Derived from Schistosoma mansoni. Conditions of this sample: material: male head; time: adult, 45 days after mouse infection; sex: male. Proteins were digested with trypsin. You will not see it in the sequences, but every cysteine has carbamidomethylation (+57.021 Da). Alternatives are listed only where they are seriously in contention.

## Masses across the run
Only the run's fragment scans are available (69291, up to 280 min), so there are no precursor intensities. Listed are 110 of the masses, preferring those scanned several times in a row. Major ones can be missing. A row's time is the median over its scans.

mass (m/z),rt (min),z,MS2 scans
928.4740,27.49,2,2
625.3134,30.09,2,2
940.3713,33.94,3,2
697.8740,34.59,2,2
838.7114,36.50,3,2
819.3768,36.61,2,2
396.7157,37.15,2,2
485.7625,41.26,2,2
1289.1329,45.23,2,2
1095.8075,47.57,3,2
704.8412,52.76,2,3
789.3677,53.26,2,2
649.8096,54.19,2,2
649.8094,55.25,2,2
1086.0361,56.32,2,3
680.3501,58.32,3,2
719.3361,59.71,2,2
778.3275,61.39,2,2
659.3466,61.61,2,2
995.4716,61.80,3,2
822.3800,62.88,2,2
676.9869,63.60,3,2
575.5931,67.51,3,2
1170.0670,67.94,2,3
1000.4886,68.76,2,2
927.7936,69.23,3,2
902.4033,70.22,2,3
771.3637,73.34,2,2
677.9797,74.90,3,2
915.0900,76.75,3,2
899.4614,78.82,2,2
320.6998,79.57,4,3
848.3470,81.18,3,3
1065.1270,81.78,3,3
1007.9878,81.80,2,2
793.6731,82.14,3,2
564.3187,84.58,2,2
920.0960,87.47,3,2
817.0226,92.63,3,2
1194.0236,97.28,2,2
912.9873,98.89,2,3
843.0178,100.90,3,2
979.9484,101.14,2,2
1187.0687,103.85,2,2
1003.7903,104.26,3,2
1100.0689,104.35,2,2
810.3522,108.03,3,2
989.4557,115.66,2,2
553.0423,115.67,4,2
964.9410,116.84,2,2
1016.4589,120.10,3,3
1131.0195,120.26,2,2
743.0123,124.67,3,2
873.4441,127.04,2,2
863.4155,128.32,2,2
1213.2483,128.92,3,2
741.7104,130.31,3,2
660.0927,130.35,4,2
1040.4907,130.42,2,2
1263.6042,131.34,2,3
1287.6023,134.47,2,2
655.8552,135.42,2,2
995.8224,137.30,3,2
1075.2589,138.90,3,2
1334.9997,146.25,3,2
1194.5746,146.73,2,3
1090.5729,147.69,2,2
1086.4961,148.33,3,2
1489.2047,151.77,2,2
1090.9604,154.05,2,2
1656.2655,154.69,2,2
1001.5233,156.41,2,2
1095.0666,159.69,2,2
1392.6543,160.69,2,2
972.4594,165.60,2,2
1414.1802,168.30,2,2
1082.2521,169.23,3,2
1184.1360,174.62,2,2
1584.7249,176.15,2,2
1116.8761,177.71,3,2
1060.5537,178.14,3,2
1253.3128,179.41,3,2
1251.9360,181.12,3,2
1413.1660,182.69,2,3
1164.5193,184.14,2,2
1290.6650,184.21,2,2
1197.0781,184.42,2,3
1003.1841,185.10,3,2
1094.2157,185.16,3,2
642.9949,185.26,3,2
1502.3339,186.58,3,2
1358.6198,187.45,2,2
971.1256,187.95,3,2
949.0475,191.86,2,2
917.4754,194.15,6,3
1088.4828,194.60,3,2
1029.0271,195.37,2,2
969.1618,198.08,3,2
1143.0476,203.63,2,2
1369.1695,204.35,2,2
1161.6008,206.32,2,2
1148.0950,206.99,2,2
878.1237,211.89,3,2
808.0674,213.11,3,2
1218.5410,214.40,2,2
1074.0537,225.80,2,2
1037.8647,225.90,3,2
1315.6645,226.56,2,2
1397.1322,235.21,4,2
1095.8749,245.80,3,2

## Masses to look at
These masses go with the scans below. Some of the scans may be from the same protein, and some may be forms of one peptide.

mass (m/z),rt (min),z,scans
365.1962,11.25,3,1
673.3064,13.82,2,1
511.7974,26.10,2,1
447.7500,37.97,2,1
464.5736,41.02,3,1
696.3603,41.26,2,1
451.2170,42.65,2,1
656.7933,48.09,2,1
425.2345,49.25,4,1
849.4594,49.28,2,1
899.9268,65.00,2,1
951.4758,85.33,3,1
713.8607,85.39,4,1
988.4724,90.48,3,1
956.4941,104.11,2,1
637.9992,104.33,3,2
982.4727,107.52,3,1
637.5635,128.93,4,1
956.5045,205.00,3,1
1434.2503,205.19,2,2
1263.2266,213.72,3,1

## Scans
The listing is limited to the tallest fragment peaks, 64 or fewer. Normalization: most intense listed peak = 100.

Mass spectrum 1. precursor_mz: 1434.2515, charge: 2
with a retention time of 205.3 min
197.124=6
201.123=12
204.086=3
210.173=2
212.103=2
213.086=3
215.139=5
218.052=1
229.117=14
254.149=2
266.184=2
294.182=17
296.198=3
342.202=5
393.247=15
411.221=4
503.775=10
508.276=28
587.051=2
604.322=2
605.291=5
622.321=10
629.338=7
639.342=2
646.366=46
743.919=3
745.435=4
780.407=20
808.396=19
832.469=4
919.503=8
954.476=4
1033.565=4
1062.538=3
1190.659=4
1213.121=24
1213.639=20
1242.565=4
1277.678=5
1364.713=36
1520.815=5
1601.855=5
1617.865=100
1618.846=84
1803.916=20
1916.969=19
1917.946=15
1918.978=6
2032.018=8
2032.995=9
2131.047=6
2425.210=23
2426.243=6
Candidates, best first:
* DILTPPVVDNWPGVSSSALSSVPNFLR, probability 0.99
From: Caprin-1 (G4VEP8)
Fragment matches: 201.12 (a2) | 212.10 (internal PN) | 215.14 (internal LT) | 229.12 (b2) | 254.15 (internal PGV) | 294.18 (internal PPV) | 296.20 (internal PVV) | 342.20 (b3) | 393.25 (internal PPVV) | 411.22 (internal PVVD) | 508.28 (internal PPVVD) | 622.32 (internal PPVVDN) | 629.34 (y5-NH3) | 646.37 (y5) | 745.44 (y6) | 832.47 (y7) | 919.50 (y8) | 1190.66 (y11) | 1213.12 (y23 2+) | 1277.68 (y12) | 1364.71 (y13) | 1520.82 (y15) | 1617.87 (y16) | 1803.92 (y17) | 1917.95 (y18) | 2033.00 (y19) | 2425.21 (y23)

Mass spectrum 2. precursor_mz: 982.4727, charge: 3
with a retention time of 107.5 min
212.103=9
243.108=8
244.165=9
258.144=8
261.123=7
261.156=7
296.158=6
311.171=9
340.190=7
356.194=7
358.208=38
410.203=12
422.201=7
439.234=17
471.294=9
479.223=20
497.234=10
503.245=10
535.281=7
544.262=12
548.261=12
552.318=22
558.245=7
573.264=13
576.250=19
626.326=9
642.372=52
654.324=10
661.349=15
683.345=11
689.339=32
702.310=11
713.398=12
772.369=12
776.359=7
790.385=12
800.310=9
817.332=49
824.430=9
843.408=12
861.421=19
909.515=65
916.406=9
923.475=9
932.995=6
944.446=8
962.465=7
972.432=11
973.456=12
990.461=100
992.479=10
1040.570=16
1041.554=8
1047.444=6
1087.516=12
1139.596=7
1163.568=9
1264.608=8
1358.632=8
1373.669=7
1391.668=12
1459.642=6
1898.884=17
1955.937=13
Candidates, best first:
* VDHSHITAEPPTNYEDVMPVNQLPNK, probability 0.90
From: Caprin-1 (G4VEP8)
Fragment matches: 212.10 (internal PN) | 243.11 (internal NQ) | 261.16 (y2) | 296.16 (internal PPT) | 311.17 (internal PVN) | 356.19 (internal NQL) | 358.21 (y3) | 410.20 (internal PPTN) | 471.29 (y4) | 544.26 (b10 2+) | 548.26 (a5) | 558.25 (b5-H2O) | 573.26 (internal PPTNY) | 576.25 (b5) | 683.35 (y12-H2O 2+) | 689.34 (b6) | 702.31 (internal PPTNYE) | 713.40 (y6) | 772.37 (b7-H2O) | 790.39 (b7) | 843.41 (b8-H2O) | 861.42 (b8) | 909.52 (y8) | 962.47 (a9) | 990.46 (b9) | 1087.52 (b10) | 1955.94 (y17)

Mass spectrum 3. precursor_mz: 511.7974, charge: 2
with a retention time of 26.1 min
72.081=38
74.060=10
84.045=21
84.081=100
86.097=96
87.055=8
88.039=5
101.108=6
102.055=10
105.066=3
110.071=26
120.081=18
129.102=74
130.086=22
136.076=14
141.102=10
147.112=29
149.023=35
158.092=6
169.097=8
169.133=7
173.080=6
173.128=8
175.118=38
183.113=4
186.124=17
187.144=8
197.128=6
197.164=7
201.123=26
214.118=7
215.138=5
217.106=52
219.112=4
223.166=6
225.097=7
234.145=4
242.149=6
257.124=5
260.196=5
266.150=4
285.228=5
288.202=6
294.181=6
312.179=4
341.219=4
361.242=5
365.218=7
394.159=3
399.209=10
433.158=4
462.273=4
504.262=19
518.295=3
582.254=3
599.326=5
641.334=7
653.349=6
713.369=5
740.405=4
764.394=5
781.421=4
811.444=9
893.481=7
Candidates, best first:
* KLQYETLK, probability 0.99
From: Nucleosome assembly protein (A0A5K4F8R8)
Fragment matches: 74.06 (Imm-T) | 84.05 (Imm-E-H2O) | 84.08 (Imm-K-NH3) | 86.10 (Imm-L/I) | 101.11 (a1) | 102.06 (Imm-E) | 129.10 (y1-H2O) | 130.09 (y1-NH3) | 136.08 (Imm-Y) | 147.11 (y1) | 260.20 (y2) | 361.24 (y3) | 394.16 (internal YET) | 653.35 (y5)

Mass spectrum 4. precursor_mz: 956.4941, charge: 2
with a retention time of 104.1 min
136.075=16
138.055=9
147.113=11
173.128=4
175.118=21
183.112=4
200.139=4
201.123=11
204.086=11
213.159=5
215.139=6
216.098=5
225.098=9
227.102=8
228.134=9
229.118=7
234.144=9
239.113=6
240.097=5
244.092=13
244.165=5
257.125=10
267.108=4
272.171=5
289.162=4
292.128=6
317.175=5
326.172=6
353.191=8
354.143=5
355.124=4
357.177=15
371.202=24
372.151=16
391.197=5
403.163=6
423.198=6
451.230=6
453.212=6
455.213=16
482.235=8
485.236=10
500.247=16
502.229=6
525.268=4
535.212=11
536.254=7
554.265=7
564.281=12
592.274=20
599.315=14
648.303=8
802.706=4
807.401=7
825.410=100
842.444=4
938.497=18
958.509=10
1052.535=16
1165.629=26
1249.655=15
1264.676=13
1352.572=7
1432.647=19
Candidates, best first:
* IDQQYVLNIPEVEHSK, probability 0.99
From: Caprin-1 (G4VEP8)
Fragment matches: 136.08 (Imm-Y) | 147.11 (y1) | 200.14 (internal LN-CO) | 201.12 (a2) | 213.16 (internal VL) | 216.10 (internal DQ-CO) | 225.10 (internal HS) | 227.10 (internal PE) | 228.13 (internal LN) | 229.12 (b2) | 234.14 (y2) | 239.11 (internal EH-CO) | 244.09 (internal DQ) | 257.13 (internal QQ) | 267.11 (internal EH) | 292.13 (internal QY) | 326.17 (internal PEV) | 353.19 (y3-H2O) | 354.14 (internal EHS) | 357.18 (b3) | 371.20 (y3) | 372.15 (internal DQQ) | 391.20 (internal QYV) | 453.21 (internal VEHS) | 455.21 (internal PEVE) | 482.24 (y4-H2O) | 485.24 (b4) | 500.25 (y4) | 535.21 (internal DQQY) | 592.27 (internal PEVEH) | 599.32 (y5) | 648.30 (b5) | 807.40 (y7-H2O) | 825.41 (y7) | 842.44 (y14 2+) | 938.50 (y8) | 1052.54 (y9) | 1165.63 (y10) | 1264.68 (y11)

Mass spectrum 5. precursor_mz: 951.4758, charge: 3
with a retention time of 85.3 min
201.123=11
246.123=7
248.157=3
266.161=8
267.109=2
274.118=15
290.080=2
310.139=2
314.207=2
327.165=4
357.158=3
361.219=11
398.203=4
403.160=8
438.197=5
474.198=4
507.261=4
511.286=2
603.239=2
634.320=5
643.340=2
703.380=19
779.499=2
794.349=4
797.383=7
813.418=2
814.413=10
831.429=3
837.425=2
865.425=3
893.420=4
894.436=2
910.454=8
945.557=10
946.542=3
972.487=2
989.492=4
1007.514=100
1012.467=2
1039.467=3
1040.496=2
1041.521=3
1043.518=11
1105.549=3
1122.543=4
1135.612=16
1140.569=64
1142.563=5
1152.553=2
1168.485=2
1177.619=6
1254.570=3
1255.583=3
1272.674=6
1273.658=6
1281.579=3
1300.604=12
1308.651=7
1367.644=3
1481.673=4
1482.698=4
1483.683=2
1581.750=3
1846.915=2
Candidates, best first:
* SILSQDEHETNINVHKPISYADSVR, probability 0.98
From: Caprin-1 (G4VEP8)
Fragment matches: 201.12 (b2) | 314.21 (b3) | 361.22 (y3) | 511.29 (b5-H2O) | 797.38 (y7) | 910.45 (y8) | 1007.51 (y9) | 1039.47 (b9) | 1135.61 (y10) | 1254.57 (b11) | 1255.58 (b11 M+1) | 1272.67 (y11) | 1367.64 (b12) | 1481.67 (b13)

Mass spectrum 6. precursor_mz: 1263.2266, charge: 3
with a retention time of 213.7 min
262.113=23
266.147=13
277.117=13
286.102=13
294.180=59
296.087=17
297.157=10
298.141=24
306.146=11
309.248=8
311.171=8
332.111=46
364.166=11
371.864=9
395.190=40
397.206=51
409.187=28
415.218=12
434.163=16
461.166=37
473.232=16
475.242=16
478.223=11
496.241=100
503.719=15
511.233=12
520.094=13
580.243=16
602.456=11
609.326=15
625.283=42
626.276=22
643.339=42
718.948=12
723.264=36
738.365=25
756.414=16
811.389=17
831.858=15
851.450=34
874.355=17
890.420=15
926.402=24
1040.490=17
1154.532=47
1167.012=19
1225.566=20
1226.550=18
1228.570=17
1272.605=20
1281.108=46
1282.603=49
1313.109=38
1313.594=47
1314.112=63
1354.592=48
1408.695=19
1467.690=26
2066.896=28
Candidates, best first:
* EDSFFNFFEPPAETLSDDLDKDTEM(ox)LLESDFK, probability 0.90
From: Nucleosome assembly protein (A0A5K4F8R8)
Fragment matches: 266.15 (internal PPA) | 294.18 (y2) | 298.14 (internal PAE) | 332.11 (b3) | 395.19 (internal EPPA) | 409.19 (internal FFN) | 415.22 (internal AETL) | 461.17 (b4-H2O) | 478.22 (y4-H2O) | 496.24 (y4) | 609.33 (internal PPAETL) | 625.28 (y5) | 723.26 (b6-NH3) | 738.37 (y6) | 851.45 (y7) | 1228.57 (y10) | 1281.11 (y23-CH4SO 2+) | 1313.11 (y23 2+)

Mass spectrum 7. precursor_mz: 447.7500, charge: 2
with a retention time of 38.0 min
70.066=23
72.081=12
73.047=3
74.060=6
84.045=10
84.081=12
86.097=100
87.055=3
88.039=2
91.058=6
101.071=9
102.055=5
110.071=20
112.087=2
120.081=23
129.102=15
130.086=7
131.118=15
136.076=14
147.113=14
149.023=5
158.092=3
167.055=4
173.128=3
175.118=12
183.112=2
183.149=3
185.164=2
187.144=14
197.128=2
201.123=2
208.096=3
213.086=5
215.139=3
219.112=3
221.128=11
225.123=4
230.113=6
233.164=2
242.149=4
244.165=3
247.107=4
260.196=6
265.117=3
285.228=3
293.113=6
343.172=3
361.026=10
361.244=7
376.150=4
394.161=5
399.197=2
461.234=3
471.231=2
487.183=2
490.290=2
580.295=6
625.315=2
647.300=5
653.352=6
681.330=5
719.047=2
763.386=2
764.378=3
Compared with scan 3, the neutral mass is about 128.09 Da lighter. Shared peaks include that scan's y1, y2, y3 and y5.
Candidates, best first:
* LQYETLK, probability 0.99
From: Nucleosome assembly protein (A0A5K4F8R8)
Fragment matches: 74.06 (Imm-T) | 84.05 (Imm-E-H2O) | 84.08 (Imm-K-NH3) | 86.10 (Imm-L/I) | 101.07 (Imm-Q) | 102.06 (Imm-E) | 129.10 (y1-H2O) | 130.09 (y1-NH3) | 136.08 (Imm-Y) | 147.11 (y1) | 225.12 (b2-NH3) | 242.15 (b2) | 260.20 (y2) | 361.24 (y3) | 376.15 (internal YET-H2O) | 394.16 (internal YET) | 490.29 (y4) | 653.35 (y5) | 764.38 (y6-NH3)

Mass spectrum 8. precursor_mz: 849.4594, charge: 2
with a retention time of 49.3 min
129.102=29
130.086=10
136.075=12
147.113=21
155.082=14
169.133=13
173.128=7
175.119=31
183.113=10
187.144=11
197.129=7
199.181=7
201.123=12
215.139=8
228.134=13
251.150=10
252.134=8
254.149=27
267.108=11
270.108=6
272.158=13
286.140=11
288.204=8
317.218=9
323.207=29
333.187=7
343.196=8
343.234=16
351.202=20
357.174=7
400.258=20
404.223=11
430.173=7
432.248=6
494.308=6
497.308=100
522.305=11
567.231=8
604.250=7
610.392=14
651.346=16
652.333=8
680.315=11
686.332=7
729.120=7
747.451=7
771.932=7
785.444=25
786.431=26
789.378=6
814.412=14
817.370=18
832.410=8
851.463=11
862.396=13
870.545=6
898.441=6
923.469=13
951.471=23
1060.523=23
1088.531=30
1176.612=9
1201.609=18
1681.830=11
Candidates, best first:
* LSALHEYHHLPGPVK, probability 0.99
From: Nucleosome assembly protein (A0A5K4F8R8)
Fragment matches: 129.10 (y1-H2O) | 130.09 (y1-NH3) | 136.08 (Imm-Y) | 147.11 (y1) | 155.08 (internal PG) | 169.13 (internal PV-CO) | 173.13 (a2) | 183.11 (b2-H2O) | 197.13 (internal PV) | 201.12 (b2) | 251.15 (internal LH) | 252.13 (internal PGP) | 254.15 (b3-H2O) | 267.11 (internal HE) | 272.16 (b3) | 343.23 (y3) | 351.20 (internal PGPV) | 400.26 (y4) | 430.17 (internal HEY) | 494.31 (a5) | 497.31 (y5) | 522.31 (b5) | 567.23 (internal HEYH) | 610.39 (y6) | 651.35 (b6) | 747.45 (y7) | 814.41 (b7) | 923.47 (a8) | 951.47 (b8) | 1088.53 (b9) | 1176.61 (y10) | 1201.61 (b10)

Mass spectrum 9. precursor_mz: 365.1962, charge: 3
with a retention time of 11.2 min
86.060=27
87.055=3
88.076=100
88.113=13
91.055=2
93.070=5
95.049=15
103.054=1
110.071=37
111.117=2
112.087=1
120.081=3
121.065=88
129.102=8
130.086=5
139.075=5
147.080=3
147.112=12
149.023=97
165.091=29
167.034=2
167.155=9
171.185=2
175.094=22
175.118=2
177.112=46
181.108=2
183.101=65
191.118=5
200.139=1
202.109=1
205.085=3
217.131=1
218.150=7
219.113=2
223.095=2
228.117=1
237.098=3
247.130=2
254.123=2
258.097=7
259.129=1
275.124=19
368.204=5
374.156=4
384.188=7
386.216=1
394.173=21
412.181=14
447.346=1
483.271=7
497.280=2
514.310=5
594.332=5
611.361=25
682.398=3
Candidates, best first:
* HHHAPNRPK, probability 0.99
From: Nucleosome assembly protein (A0A5K4F8R8)
Fragment matches: 87.06 (Imm-N) | 110.07 (Imm-H) | 112.09 (Imm-R-NH3) | 129.10 (y1-H2O) | 130.09 (y1-NH3) | 147.11 (y1) | 247.13 (a2) | 275.12 (b2) | 368.20 (internal PNR) | 384.19 (a3) | 394.17 (b3-H2O) | 412.18 (b3) | 497.28 (y4-NH3) | 514.31 (y4) | 594.33 (y5-NH3) | 611.36 (y5) | 682.40 (y6)

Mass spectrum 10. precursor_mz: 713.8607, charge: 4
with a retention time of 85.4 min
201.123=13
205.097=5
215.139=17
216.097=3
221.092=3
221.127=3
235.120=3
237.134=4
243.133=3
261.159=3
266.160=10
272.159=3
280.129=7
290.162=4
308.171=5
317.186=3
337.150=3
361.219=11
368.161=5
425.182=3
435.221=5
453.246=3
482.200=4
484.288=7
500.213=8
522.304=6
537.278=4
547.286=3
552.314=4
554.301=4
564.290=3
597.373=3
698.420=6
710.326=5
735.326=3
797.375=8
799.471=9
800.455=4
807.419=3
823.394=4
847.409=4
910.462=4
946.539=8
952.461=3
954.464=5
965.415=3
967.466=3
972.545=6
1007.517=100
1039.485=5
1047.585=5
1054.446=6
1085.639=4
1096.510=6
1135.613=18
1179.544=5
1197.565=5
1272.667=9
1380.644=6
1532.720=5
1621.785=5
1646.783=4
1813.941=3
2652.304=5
The same neutral mass as scan 5, at another charge and at about the same time. Shared peaks include scan 5's b2, y3, y7, y8, y9, y10 and y11.
Candidates, best first:
* SILSQDEHETNINVHKPISYADSVR, probability 0.90
From: Caprin-1 (G4VEP8)
Fragment matches: 201.12 (b2) | 216.10 (internal SQ) | 237.13 (internal VH) | 266.16 (internal HK) | 361.22 (y3) | 435.22 (internal ISYA) | 482.20 (internal HETN) | 547.29 (y5) | 797.38 (y7) | 910.46 (y8) | 1007.52 (y9) | 1135.61 (y10) | 1272.67 (y11) | 1813.94 (y16) | 2652.30 (y23)

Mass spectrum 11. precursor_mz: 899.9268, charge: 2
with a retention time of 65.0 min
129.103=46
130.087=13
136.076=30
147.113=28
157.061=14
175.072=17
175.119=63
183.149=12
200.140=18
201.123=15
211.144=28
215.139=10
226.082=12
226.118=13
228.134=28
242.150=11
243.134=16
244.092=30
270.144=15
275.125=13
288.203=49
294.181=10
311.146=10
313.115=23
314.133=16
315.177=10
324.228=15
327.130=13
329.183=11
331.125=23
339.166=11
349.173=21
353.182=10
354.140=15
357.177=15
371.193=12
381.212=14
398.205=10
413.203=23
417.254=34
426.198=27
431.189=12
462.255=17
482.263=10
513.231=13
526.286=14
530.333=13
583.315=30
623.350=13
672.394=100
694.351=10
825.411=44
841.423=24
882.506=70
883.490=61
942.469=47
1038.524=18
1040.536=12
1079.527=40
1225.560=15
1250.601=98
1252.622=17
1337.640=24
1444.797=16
Candidates, best first:
* SSSSLSPDNVNQTTSFK, probability 0.99
From: Caprin-1 (G4VEP8)
Fragment matches: 129.10 (y1-H2O) | 130.09 (y1-NH3) | 147.11 (y1) | 157.06 (b2-H2O) | 175.07 (b2) | 244.09 (b3-H2O) | 294.18 (y2) | 327.13 (internal PDN) | 331.13 (b4-H2O) | 381.21 (y3) | 413.20 (internal LSPD) | 426.20 (internal PDNV) | 482.26 (y4) | 583.32 (y5) | 694.35 (y6-NH3) | 825.41 (y7) | 1038.52 (y9) | 1250.60 (y11) | 1337.64 (y12)

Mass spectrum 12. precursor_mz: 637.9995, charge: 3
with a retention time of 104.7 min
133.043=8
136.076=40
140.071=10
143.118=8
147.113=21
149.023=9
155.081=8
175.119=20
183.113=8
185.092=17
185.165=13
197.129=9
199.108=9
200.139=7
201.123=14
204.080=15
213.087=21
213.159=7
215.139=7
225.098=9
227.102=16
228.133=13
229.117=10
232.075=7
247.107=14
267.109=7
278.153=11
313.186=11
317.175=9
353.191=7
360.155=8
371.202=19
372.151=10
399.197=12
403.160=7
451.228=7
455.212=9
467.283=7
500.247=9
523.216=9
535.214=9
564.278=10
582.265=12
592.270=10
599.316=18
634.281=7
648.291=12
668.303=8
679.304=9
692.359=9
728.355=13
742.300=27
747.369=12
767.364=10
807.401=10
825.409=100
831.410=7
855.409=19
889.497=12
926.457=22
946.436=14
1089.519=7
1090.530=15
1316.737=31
Same neutral mass as scan 4, in a different charge state. Shared peaks include that scan's b2, b5, y1, y3, y4, y5 and y7.
Candidates, best first:
* IDQQYVLNIPEVEHSK, probability 0.99
From: Caprin-1 (G4VEP8)
Fragment matches: 136.08 (Imm-Y) | 147.11 (y1) | 201.12 (a2) | 229.12 (b2) | 353.19 (y3-H2O) | 371.20 (y3) | 372.15 (internal DQQ) | 455.21 (internal PEVE) | 500.25 (y4) | 535.21 (internal DQQY) | 592.27 (internal PEVEH) | 599.32 (y5) | 648.29 (b5) | 679.30 (internal PEVEHS) | 728.36 (y6) | 747.37 (b6) | 807.40 (y7-H2O) | 825.41 (y7) | 831.41 (b14-NH3 2+)

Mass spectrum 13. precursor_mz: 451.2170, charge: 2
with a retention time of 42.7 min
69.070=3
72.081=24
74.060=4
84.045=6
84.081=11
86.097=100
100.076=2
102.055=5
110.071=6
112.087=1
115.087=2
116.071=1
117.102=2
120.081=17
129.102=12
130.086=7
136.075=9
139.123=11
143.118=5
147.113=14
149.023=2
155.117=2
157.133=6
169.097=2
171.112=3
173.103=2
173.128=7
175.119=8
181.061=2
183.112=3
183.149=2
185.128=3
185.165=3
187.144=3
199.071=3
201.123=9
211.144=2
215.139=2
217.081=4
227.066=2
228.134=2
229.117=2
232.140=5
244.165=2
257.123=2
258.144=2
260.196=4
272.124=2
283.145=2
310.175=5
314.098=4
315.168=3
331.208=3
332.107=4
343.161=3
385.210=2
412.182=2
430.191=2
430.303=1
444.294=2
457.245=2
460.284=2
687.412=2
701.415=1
Candidates, best first:
* IDSEFYK, probability 0.95
From: Nucleosome assembly protein (A0A5K4F8R8)
Fragment matches: 84.05 (Imm-E-H2O) | 84.08 (Imm-K-NH3) | 86.10 (Imm-L/I) | 102.06 (Imm-E) | 120.08 (Imm-F) | 129.10 (y1-H2O) | 130.09 (y1-NH3) | 136.08 (Imm-Y) | 147.11 (y1) | 199.07 (internal SE-H2O) | 201.12 (a2) | 217.08 (internal SE) | 229.12 (b2) | 310.18 (y2) | 314.10 (internal DSE-H2O) | 332.11 (internal DSE) | 457.25 (y3)

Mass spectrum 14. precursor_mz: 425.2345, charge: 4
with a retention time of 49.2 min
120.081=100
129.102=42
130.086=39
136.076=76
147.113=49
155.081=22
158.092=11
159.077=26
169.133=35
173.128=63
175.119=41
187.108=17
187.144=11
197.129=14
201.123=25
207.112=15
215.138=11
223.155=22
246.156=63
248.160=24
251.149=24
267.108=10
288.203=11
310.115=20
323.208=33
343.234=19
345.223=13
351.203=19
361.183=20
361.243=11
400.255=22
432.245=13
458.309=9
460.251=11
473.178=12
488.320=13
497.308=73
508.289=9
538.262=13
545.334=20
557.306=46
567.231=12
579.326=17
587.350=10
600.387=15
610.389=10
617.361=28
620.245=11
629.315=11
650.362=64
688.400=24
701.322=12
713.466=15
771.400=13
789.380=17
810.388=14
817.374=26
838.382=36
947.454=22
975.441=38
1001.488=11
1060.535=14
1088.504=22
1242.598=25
Same neutral mass as scan 8, in a different charge state and at about the same time. Shared peaks include that scan's b2, y1, y3, y4, y5 and y6.
Candidates, best first:
* LSALHEYHHLPGPVK, probability 0.90
From: Nucleosome assembly protein (A0A5K4F8R8)
Fragment matches: 129.10 (y1-H2O) | 130.09 (y1-NH3) | 136.08 (Imm-Y) | 147.11 (y1) | 173.13 (a2) | 201.12 (b2) | 343.23 (y3) | 351.20 (internal PGPV) | 400.26 (y4) | 497.31 (y5) | 567.23 (internal HEYH) | 610.39 (y6)

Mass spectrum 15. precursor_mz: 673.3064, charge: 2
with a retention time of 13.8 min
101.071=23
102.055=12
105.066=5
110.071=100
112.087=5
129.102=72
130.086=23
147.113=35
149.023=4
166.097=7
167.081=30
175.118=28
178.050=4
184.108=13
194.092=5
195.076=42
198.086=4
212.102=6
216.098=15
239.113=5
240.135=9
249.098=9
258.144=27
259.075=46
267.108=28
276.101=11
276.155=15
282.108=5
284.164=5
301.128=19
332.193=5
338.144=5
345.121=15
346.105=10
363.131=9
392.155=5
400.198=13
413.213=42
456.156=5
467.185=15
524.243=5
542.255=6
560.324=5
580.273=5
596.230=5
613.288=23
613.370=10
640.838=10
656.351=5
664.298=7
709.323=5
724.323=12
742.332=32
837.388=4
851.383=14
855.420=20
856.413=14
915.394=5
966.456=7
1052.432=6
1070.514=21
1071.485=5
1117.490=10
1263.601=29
Candidates, best first:
* QM(ox)SQLEAEHEK, probability 0.99
From: Caprin-1 (G4VEP8)
Fragment matches: 101.07 (a1) | 102.06 (Imm-E) | 110.07 (Imm-H) | 129.10 (y1-H2O) | 130.09 (y1-NH3) | 147.11 (y1) | 198.09 (internal SQ-H2O) | 212.10 (b2-CH4SO) | 216.10 (internal SQ) | 239.11 (internal EH-CO) | 249.10 (internal EH-H2O) | 258.14 (y2-H2O) | 259.08 (b2-NH3) | 267.11 (internal EH) | 276.10 (b2) | 276.16 (y2) | 338.14 (internal AEH) | 345.12 (b3-H2O) | 346.11 (b3-NH3) | 363.13 (b3) | 413.21 (y3) | 467.19 (internal EAEH) | 524.24 (y4-H2O) | 542.26 (y4) | 613.29 (y5) | 664.30 (precursor-H2O 2+) | 724.32 (y6-H2O) | 742.33 (y6) | 855.42 (y7) | 915.39 (b8-H2O) | 966.46 (y8-NH3) | 1052.43 (b9-H2O) | 1070.51 (y9)

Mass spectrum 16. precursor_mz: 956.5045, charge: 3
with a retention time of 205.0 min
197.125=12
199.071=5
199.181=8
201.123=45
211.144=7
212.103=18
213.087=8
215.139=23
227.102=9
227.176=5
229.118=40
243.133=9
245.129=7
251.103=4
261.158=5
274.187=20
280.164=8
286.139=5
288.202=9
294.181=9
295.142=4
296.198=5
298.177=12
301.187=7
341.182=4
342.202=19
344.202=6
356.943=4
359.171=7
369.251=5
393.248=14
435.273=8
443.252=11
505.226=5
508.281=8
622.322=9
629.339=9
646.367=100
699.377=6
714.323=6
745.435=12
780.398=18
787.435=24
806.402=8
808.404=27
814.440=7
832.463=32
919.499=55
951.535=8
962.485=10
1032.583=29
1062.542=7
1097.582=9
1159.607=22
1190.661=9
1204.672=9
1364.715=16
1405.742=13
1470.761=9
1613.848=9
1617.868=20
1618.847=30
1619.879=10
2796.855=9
Same neutral mass as scan 1, at another charge and at about the same time. The peaks in common include scan 1's b3, y5, y6, y7, y8, y11, y13 and y16.
Candidates, best first:
* DILTPPVVDNWPGVSSSALSSVPNFLR, probability 0.99
From: Caprin-1 (G4VEP8)
Fragment matches: 199.18 (internal IL-CO) | 201.12 (a2) | 212.10 (internal PN) | 215.14 (internal LT) | 227.18 (internal IL) | 229.12 (b2) | 261.16 (internal FL) | 288.20 (y2) | 294.18 (internal PPV) | 296.20 (internal PVV) | 341.18 (internal PGVS) | 342.20 (b3) | 359.17 (internal PNF) | 393.25 (internal PPVV) | 435.27 (y3) | 443.25 (b4) | 508.28 (y9-NH3 2+) | 622.32 (internal PPVVDN) | 629.34 (y5-NH3) | 646.37 (y5) | 745.44 (y6) | 832.46 (y7) | 919.50 (y8) | 1032.58 (y9) | 1190.66 (y11) | 1364.72 (y13) | 1617.87 (y16)

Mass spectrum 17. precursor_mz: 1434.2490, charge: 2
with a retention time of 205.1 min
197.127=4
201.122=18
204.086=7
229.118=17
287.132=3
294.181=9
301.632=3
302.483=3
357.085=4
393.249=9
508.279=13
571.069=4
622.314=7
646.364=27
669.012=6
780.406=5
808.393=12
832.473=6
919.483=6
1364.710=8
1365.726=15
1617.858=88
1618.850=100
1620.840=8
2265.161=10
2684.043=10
Same precursor as scan 1 and at about the same time. Shared peaks include that scan's b2, y5, y7, y13 and y16.
Candidates, best first:
* DILTPPVVDNWPGVSSSALSSVPNFLR, probability 0.60
* other, probability 0.40
From: Caprin-1 (G4VEP8), if the peptide is right
Fragment matches: 197.13 (internal PV) | 201.12 (a2) | 229.12 (b2) | 294.18 (internal PPV) | 393.25 (internal PPVV) | 508.28 (internal PPVVD) | 622.31 (internal PPVVDN) | 646.36 (y5) | 832.47 (y7) | 1364.71 (y13) | 1617.86 (y16) | 1618.85 (y16 M+1)

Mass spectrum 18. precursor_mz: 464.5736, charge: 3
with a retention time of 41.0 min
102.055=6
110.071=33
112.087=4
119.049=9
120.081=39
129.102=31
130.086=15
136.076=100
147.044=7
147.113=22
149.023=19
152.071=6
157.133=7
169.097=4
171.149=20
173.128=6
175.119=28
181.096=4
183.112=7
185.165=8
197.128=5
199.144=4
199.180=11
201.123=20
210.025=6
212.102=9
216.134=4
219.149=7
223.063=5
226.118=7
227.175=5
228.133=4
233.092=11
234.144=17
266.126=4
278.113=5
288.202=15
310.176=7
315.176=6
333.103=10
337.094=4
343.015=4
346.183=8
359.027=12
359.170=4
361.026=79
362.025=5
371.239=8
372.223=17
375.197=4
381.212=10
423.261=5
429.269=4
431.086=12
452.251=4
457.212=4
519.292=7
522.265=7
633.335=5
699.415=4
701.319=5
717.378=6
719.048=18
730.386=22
Candidates, best first:
* YNVQHQQIFSK, probability 0.90
From: Nucleosome assembly protein (A0A5K4F8R8)
Fragment matches: 110.07 (Imm-H) | 120.08 (Imm-F) | 129.10 (y1-H2O) | 130.09 (y1-NH3) | 136.08 (Imm-Y) | 147.11 (y1) | 216.13 (y2-H2O) | 234.14 (y2) | 278.11 (b2) | 359.17 (b3-H2O) | 381.21 (y3)

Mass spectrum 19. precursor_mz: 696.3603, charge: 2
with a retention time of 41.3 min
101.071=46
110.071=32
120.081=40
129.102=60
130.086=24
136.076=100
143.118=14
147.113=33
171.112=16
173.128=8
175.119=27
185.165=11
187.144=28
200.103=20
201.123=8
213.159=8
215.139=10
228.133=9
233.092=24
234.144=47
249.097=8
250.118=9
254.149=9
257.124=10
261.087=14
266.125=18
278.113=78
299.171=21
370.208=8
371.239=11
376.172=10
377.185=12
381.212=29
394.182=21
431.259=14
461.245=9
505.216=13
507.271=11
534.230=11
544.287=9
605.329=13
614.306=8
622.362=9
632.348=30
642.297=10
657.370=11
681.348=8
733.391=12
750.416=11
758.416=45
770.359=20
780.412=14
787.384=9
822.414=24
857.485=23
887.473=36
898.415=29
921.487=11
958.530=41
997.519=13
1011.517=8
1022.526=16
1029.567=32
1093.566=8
Same neutral mass as scan 18, in a different charge state and at about the same time. Recurring here: that scan's b2, y1, y2 and y3.
Candidates, best first:
* YNVQHQQIFSK, probability 0.99
From: Nucleosome assembly protein (A0A5K4F8R8)
Fragment matches: 101.07 (Imm-Q) | 110.07 (Imm-H) | 120.08 (Imm-F) | 129.10 (y1-H2O) | 130.09 (y1-NH3) | 136.08 (Imm-Y) | 147.11 (y1) | 228.13 (internal VQ) | 234.14 (y2) | 250.12 (a2) | 257.12 (internal QQ) | 261.09 (b2-NH3) | 266.13 (internal QH) | 278.11 (b2) | 377.19 (b3) | 381.21 (y3) | 394.18 (internal QHQ) | 605.33 (y5-NH3) | 614.31 (b10-H2O 2+) | 622.36 (y5) | 642.30 (b5) | 733.39 (y6-NH3) | 750.42 (y6) | 770.36 (b6) | 887.47 (y7) | 898.42 (b7) | 997.52 (y8-H2O)
Probable second peptide in the scan: VAQATVTIM(ox)NTAR/2 at m/z 696.37, with 171.11 (b2) | 175.12 (y1) | 299.17 (b3) | 370.21 (b4) | 461.25 (y4) | 822.41 (y7) | 921.49 (y8) | 1022.53 (y9) | 1093.57 (y10)

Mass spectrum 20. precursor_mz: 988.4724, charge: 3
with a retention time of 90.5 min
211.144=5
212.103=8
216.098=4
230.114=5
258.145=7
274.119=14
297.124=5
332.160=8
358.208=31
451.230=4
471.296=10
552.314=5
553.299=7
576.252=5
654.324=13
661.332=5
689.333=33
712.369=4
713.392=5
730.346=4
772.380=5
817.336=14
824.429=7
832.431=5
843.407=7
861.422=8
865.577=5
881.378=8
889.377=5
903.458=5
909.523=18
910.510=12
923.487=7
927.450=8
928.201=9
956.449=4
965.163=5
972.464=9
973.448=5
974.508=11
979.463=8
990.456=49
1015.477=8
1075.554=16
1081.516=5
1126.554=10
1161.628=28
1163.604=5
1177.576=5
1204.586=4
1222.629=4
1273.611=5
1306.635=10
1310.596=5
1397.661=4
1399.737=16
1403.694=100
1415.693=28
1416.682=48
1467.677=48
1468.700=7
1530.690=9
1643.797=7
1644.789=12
Candidates, best first:
* VDHSHITAEPPTNYEDVM(ox)PVNQLPNK isolated at M+2, probability 0.70
* VDHSHITAEPPTN(deam)YEDVM(ox)PVNQLPNK isolated at M+1, probability 0.15
From: Caprin-1 (G4VEP8)
Fragment matches (best match): 358.21 (y3) | 471.30 (y4) | 552.31 (internal PVNQL) | 576.25 (b5) | 689.33 (b6) | 713.39 (y6) | 772.38 (b7-H2O) | 843.41 (b8-H2O) | 861.42 (b8) | 909.52 (y8) | 972.46 (b9-H2O) | 990.46 (b9)

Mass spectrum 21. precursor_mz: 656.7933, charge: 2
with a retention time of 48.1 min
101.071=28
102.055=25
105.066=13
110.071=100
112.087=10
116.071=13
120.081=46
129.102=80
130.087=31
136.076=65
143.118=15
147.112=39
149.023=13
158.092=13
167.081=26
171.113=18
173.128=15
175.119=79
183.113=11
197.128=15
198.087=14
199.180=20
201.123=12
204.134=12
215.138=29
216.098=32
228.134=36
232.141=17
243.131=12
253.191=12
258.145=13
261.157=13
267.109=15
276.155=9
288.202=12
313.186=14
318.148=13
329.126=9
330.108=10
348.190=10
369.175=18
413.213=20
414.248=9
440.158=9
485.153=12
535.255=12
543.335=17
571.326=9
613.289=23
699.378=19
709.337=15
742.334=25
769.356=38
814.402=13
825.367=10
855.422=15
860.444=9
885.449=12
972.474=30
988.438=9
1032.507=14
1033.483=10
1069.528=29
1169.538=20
Compared with scan 15, the neutral mass is about 33.03 Da lighter. Recurring here: scan 15's y1, y2, y3, y5, y6 and y7. Shifted by that mass: that scan's b3 to 330.11.
Candidates, best first:
* (pyro)-QMSQLEAEHEK, probability 0.99
From: Caprin-1 (G4VEP8)
Fragment matches: 101.07 (Imm-Q) | 102.06 (Imm-E) | 110.07 (Imm-H) | 129.10 (y1-H2O) | 130.09 (y1-NH3) | 147.11 (y1) | 258.15 (y2-H2O) | 276.16 (y2) | 330.11 (b3) | 413.21 (y3) | 440.16 (b4-H2O) | 613.29 (y5) | 742.33 (y6) | 855.42 (y7)

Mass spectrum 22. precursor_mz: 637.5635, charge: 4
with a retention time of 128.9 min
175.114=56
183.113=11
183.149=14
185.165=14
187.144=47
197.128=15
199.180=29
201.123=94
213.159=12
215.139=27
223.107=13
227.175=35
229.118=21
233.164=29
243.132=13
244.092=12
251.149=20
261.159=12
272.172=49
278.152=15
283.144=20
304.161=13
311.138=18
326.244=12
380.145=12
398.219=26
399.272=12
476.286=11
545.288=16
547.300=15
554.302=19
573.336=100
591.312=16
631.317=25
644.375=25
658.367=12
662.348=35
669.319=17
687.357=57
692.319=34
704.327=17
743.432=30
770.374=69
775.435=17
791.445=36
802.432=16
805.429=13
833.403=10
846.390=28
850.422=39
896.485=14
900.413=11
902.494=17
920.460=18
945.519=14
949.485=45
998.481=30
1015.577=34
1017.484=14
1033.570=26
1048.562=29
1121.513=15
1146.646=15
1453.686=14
Candidates, best first:
* TLENISLFDEM(ox)VQDHDRDILK, probability 0.60
* other, probability 0.40
From: Nucleosome assembly protein (A0A5K4F8R8), if the peptide is right
Fragment matches: 187.14 (y3 2+) | 197.13 (b2-H2O) | 215.14 (b2) | 896.49 (y7)

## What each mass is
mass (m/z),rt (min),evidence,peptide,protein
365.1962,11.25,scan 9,HHHAPNRPK,Nucleosome assembly protein (A0A5K4F8R8)
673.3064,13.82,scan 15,QM(ox)SQLEAEHEK,Caprin-1 (G4VEP8)
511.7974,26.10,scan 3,KLQYETLK,Nucleosome assembly protein (A0A5K4F8R8)
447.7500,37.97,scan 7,LQYETLK,Nucleosome assembly protein (A0A5K4F8R8)
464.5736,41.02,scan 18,YNVQHQQIFSK,Nucleosome assembly protein (A0A5K4F8R8)
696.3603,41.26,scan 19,YNVQHQQIFSK,Nucleosome assembly protein (A0A5K4F8R8)
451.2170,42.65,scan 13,IDSEFYK,Nucleosome assembly protein (A0A5K4F8R8)
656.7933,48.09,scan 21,(pyro)-QMSQLEAEHEK,Caprin-1 (G4VEP8)
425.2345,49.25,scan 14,LSALHEYHHLPGPVK,Nucleosome assembly protein (A0A5K4F8R8)
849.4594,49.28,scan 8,LSALHEYHHLPGPVK,Nucleosome assembly protein (A0A5K4F8R8)
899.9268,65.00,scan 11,SSSSLSPDNVNQTTSFK,Caprin-1 (G4VEP8)
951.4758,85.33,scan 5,SILSQDEHETNINVHKPISYADSVR,Caprin-1 (G4VEP8)
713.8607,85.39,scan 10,SILSQDEHETNINVHKPISYADSVR,Caprin-1 (G4VEP8)
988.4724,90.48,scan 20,VDHSHITAEPPTNYEDVM(ox)PVNQLPNK isolated at M+2 (uncertain),Caprin-1 (G4VEP8)
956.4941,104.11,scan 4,IDQQYVLNIPEVEHSK,Caprin-1 (G4VEP8)
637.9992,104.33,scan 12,IDQQYVLNIPEVEHSK,Caprin-1 (G4VEP8)
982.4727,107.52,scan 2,VDHSHITAEPPTNYEDVMPVNQLPNK,Caprin-1 (G4VEP8)
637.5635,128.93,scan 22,TLENISLFDEM(ox)VQDHDRDILK (uncertain),"Nucleosome assembly protein (A0A5K4F8R8), if the peptide is right"
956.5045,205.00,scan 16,DILTPPVVDNWPGVSSSALSSVPNFLR,Caprin-1 (G4VEP8)
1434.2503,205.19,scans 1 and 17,DILTPPVVDNWPGVSSSALSSVPNFLR,Caprin-1 (G4VEP8)
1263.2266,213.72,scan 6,EDSFFNFFEPPAETLSDDLDKDTEM(ox)LLESDFK,Nucleosome assembly protein (A0A5K4F8R8)

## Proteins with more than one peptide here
- Scans 1, 2, 4, 5, 10, 11, 12, 15, 16, 20 and 21: 6 peptides of Caprin-1 (G4VEP8). These scans cover residues 87-97, 142-168, 305-330, 353-368 and 375-416 of its 517 residues. Scan 17 may belong here too.
- Scans 3, 6, 7, 8, 9, 13, 14, 18 and 19: 7 peptides of Nucleosome assembly protein (A0A5K4F8R8). These scans cover residues 30-44, 52-66, 75-85, 267-298 and 364-372 of its 386 residues. Scan 22 may belong here too.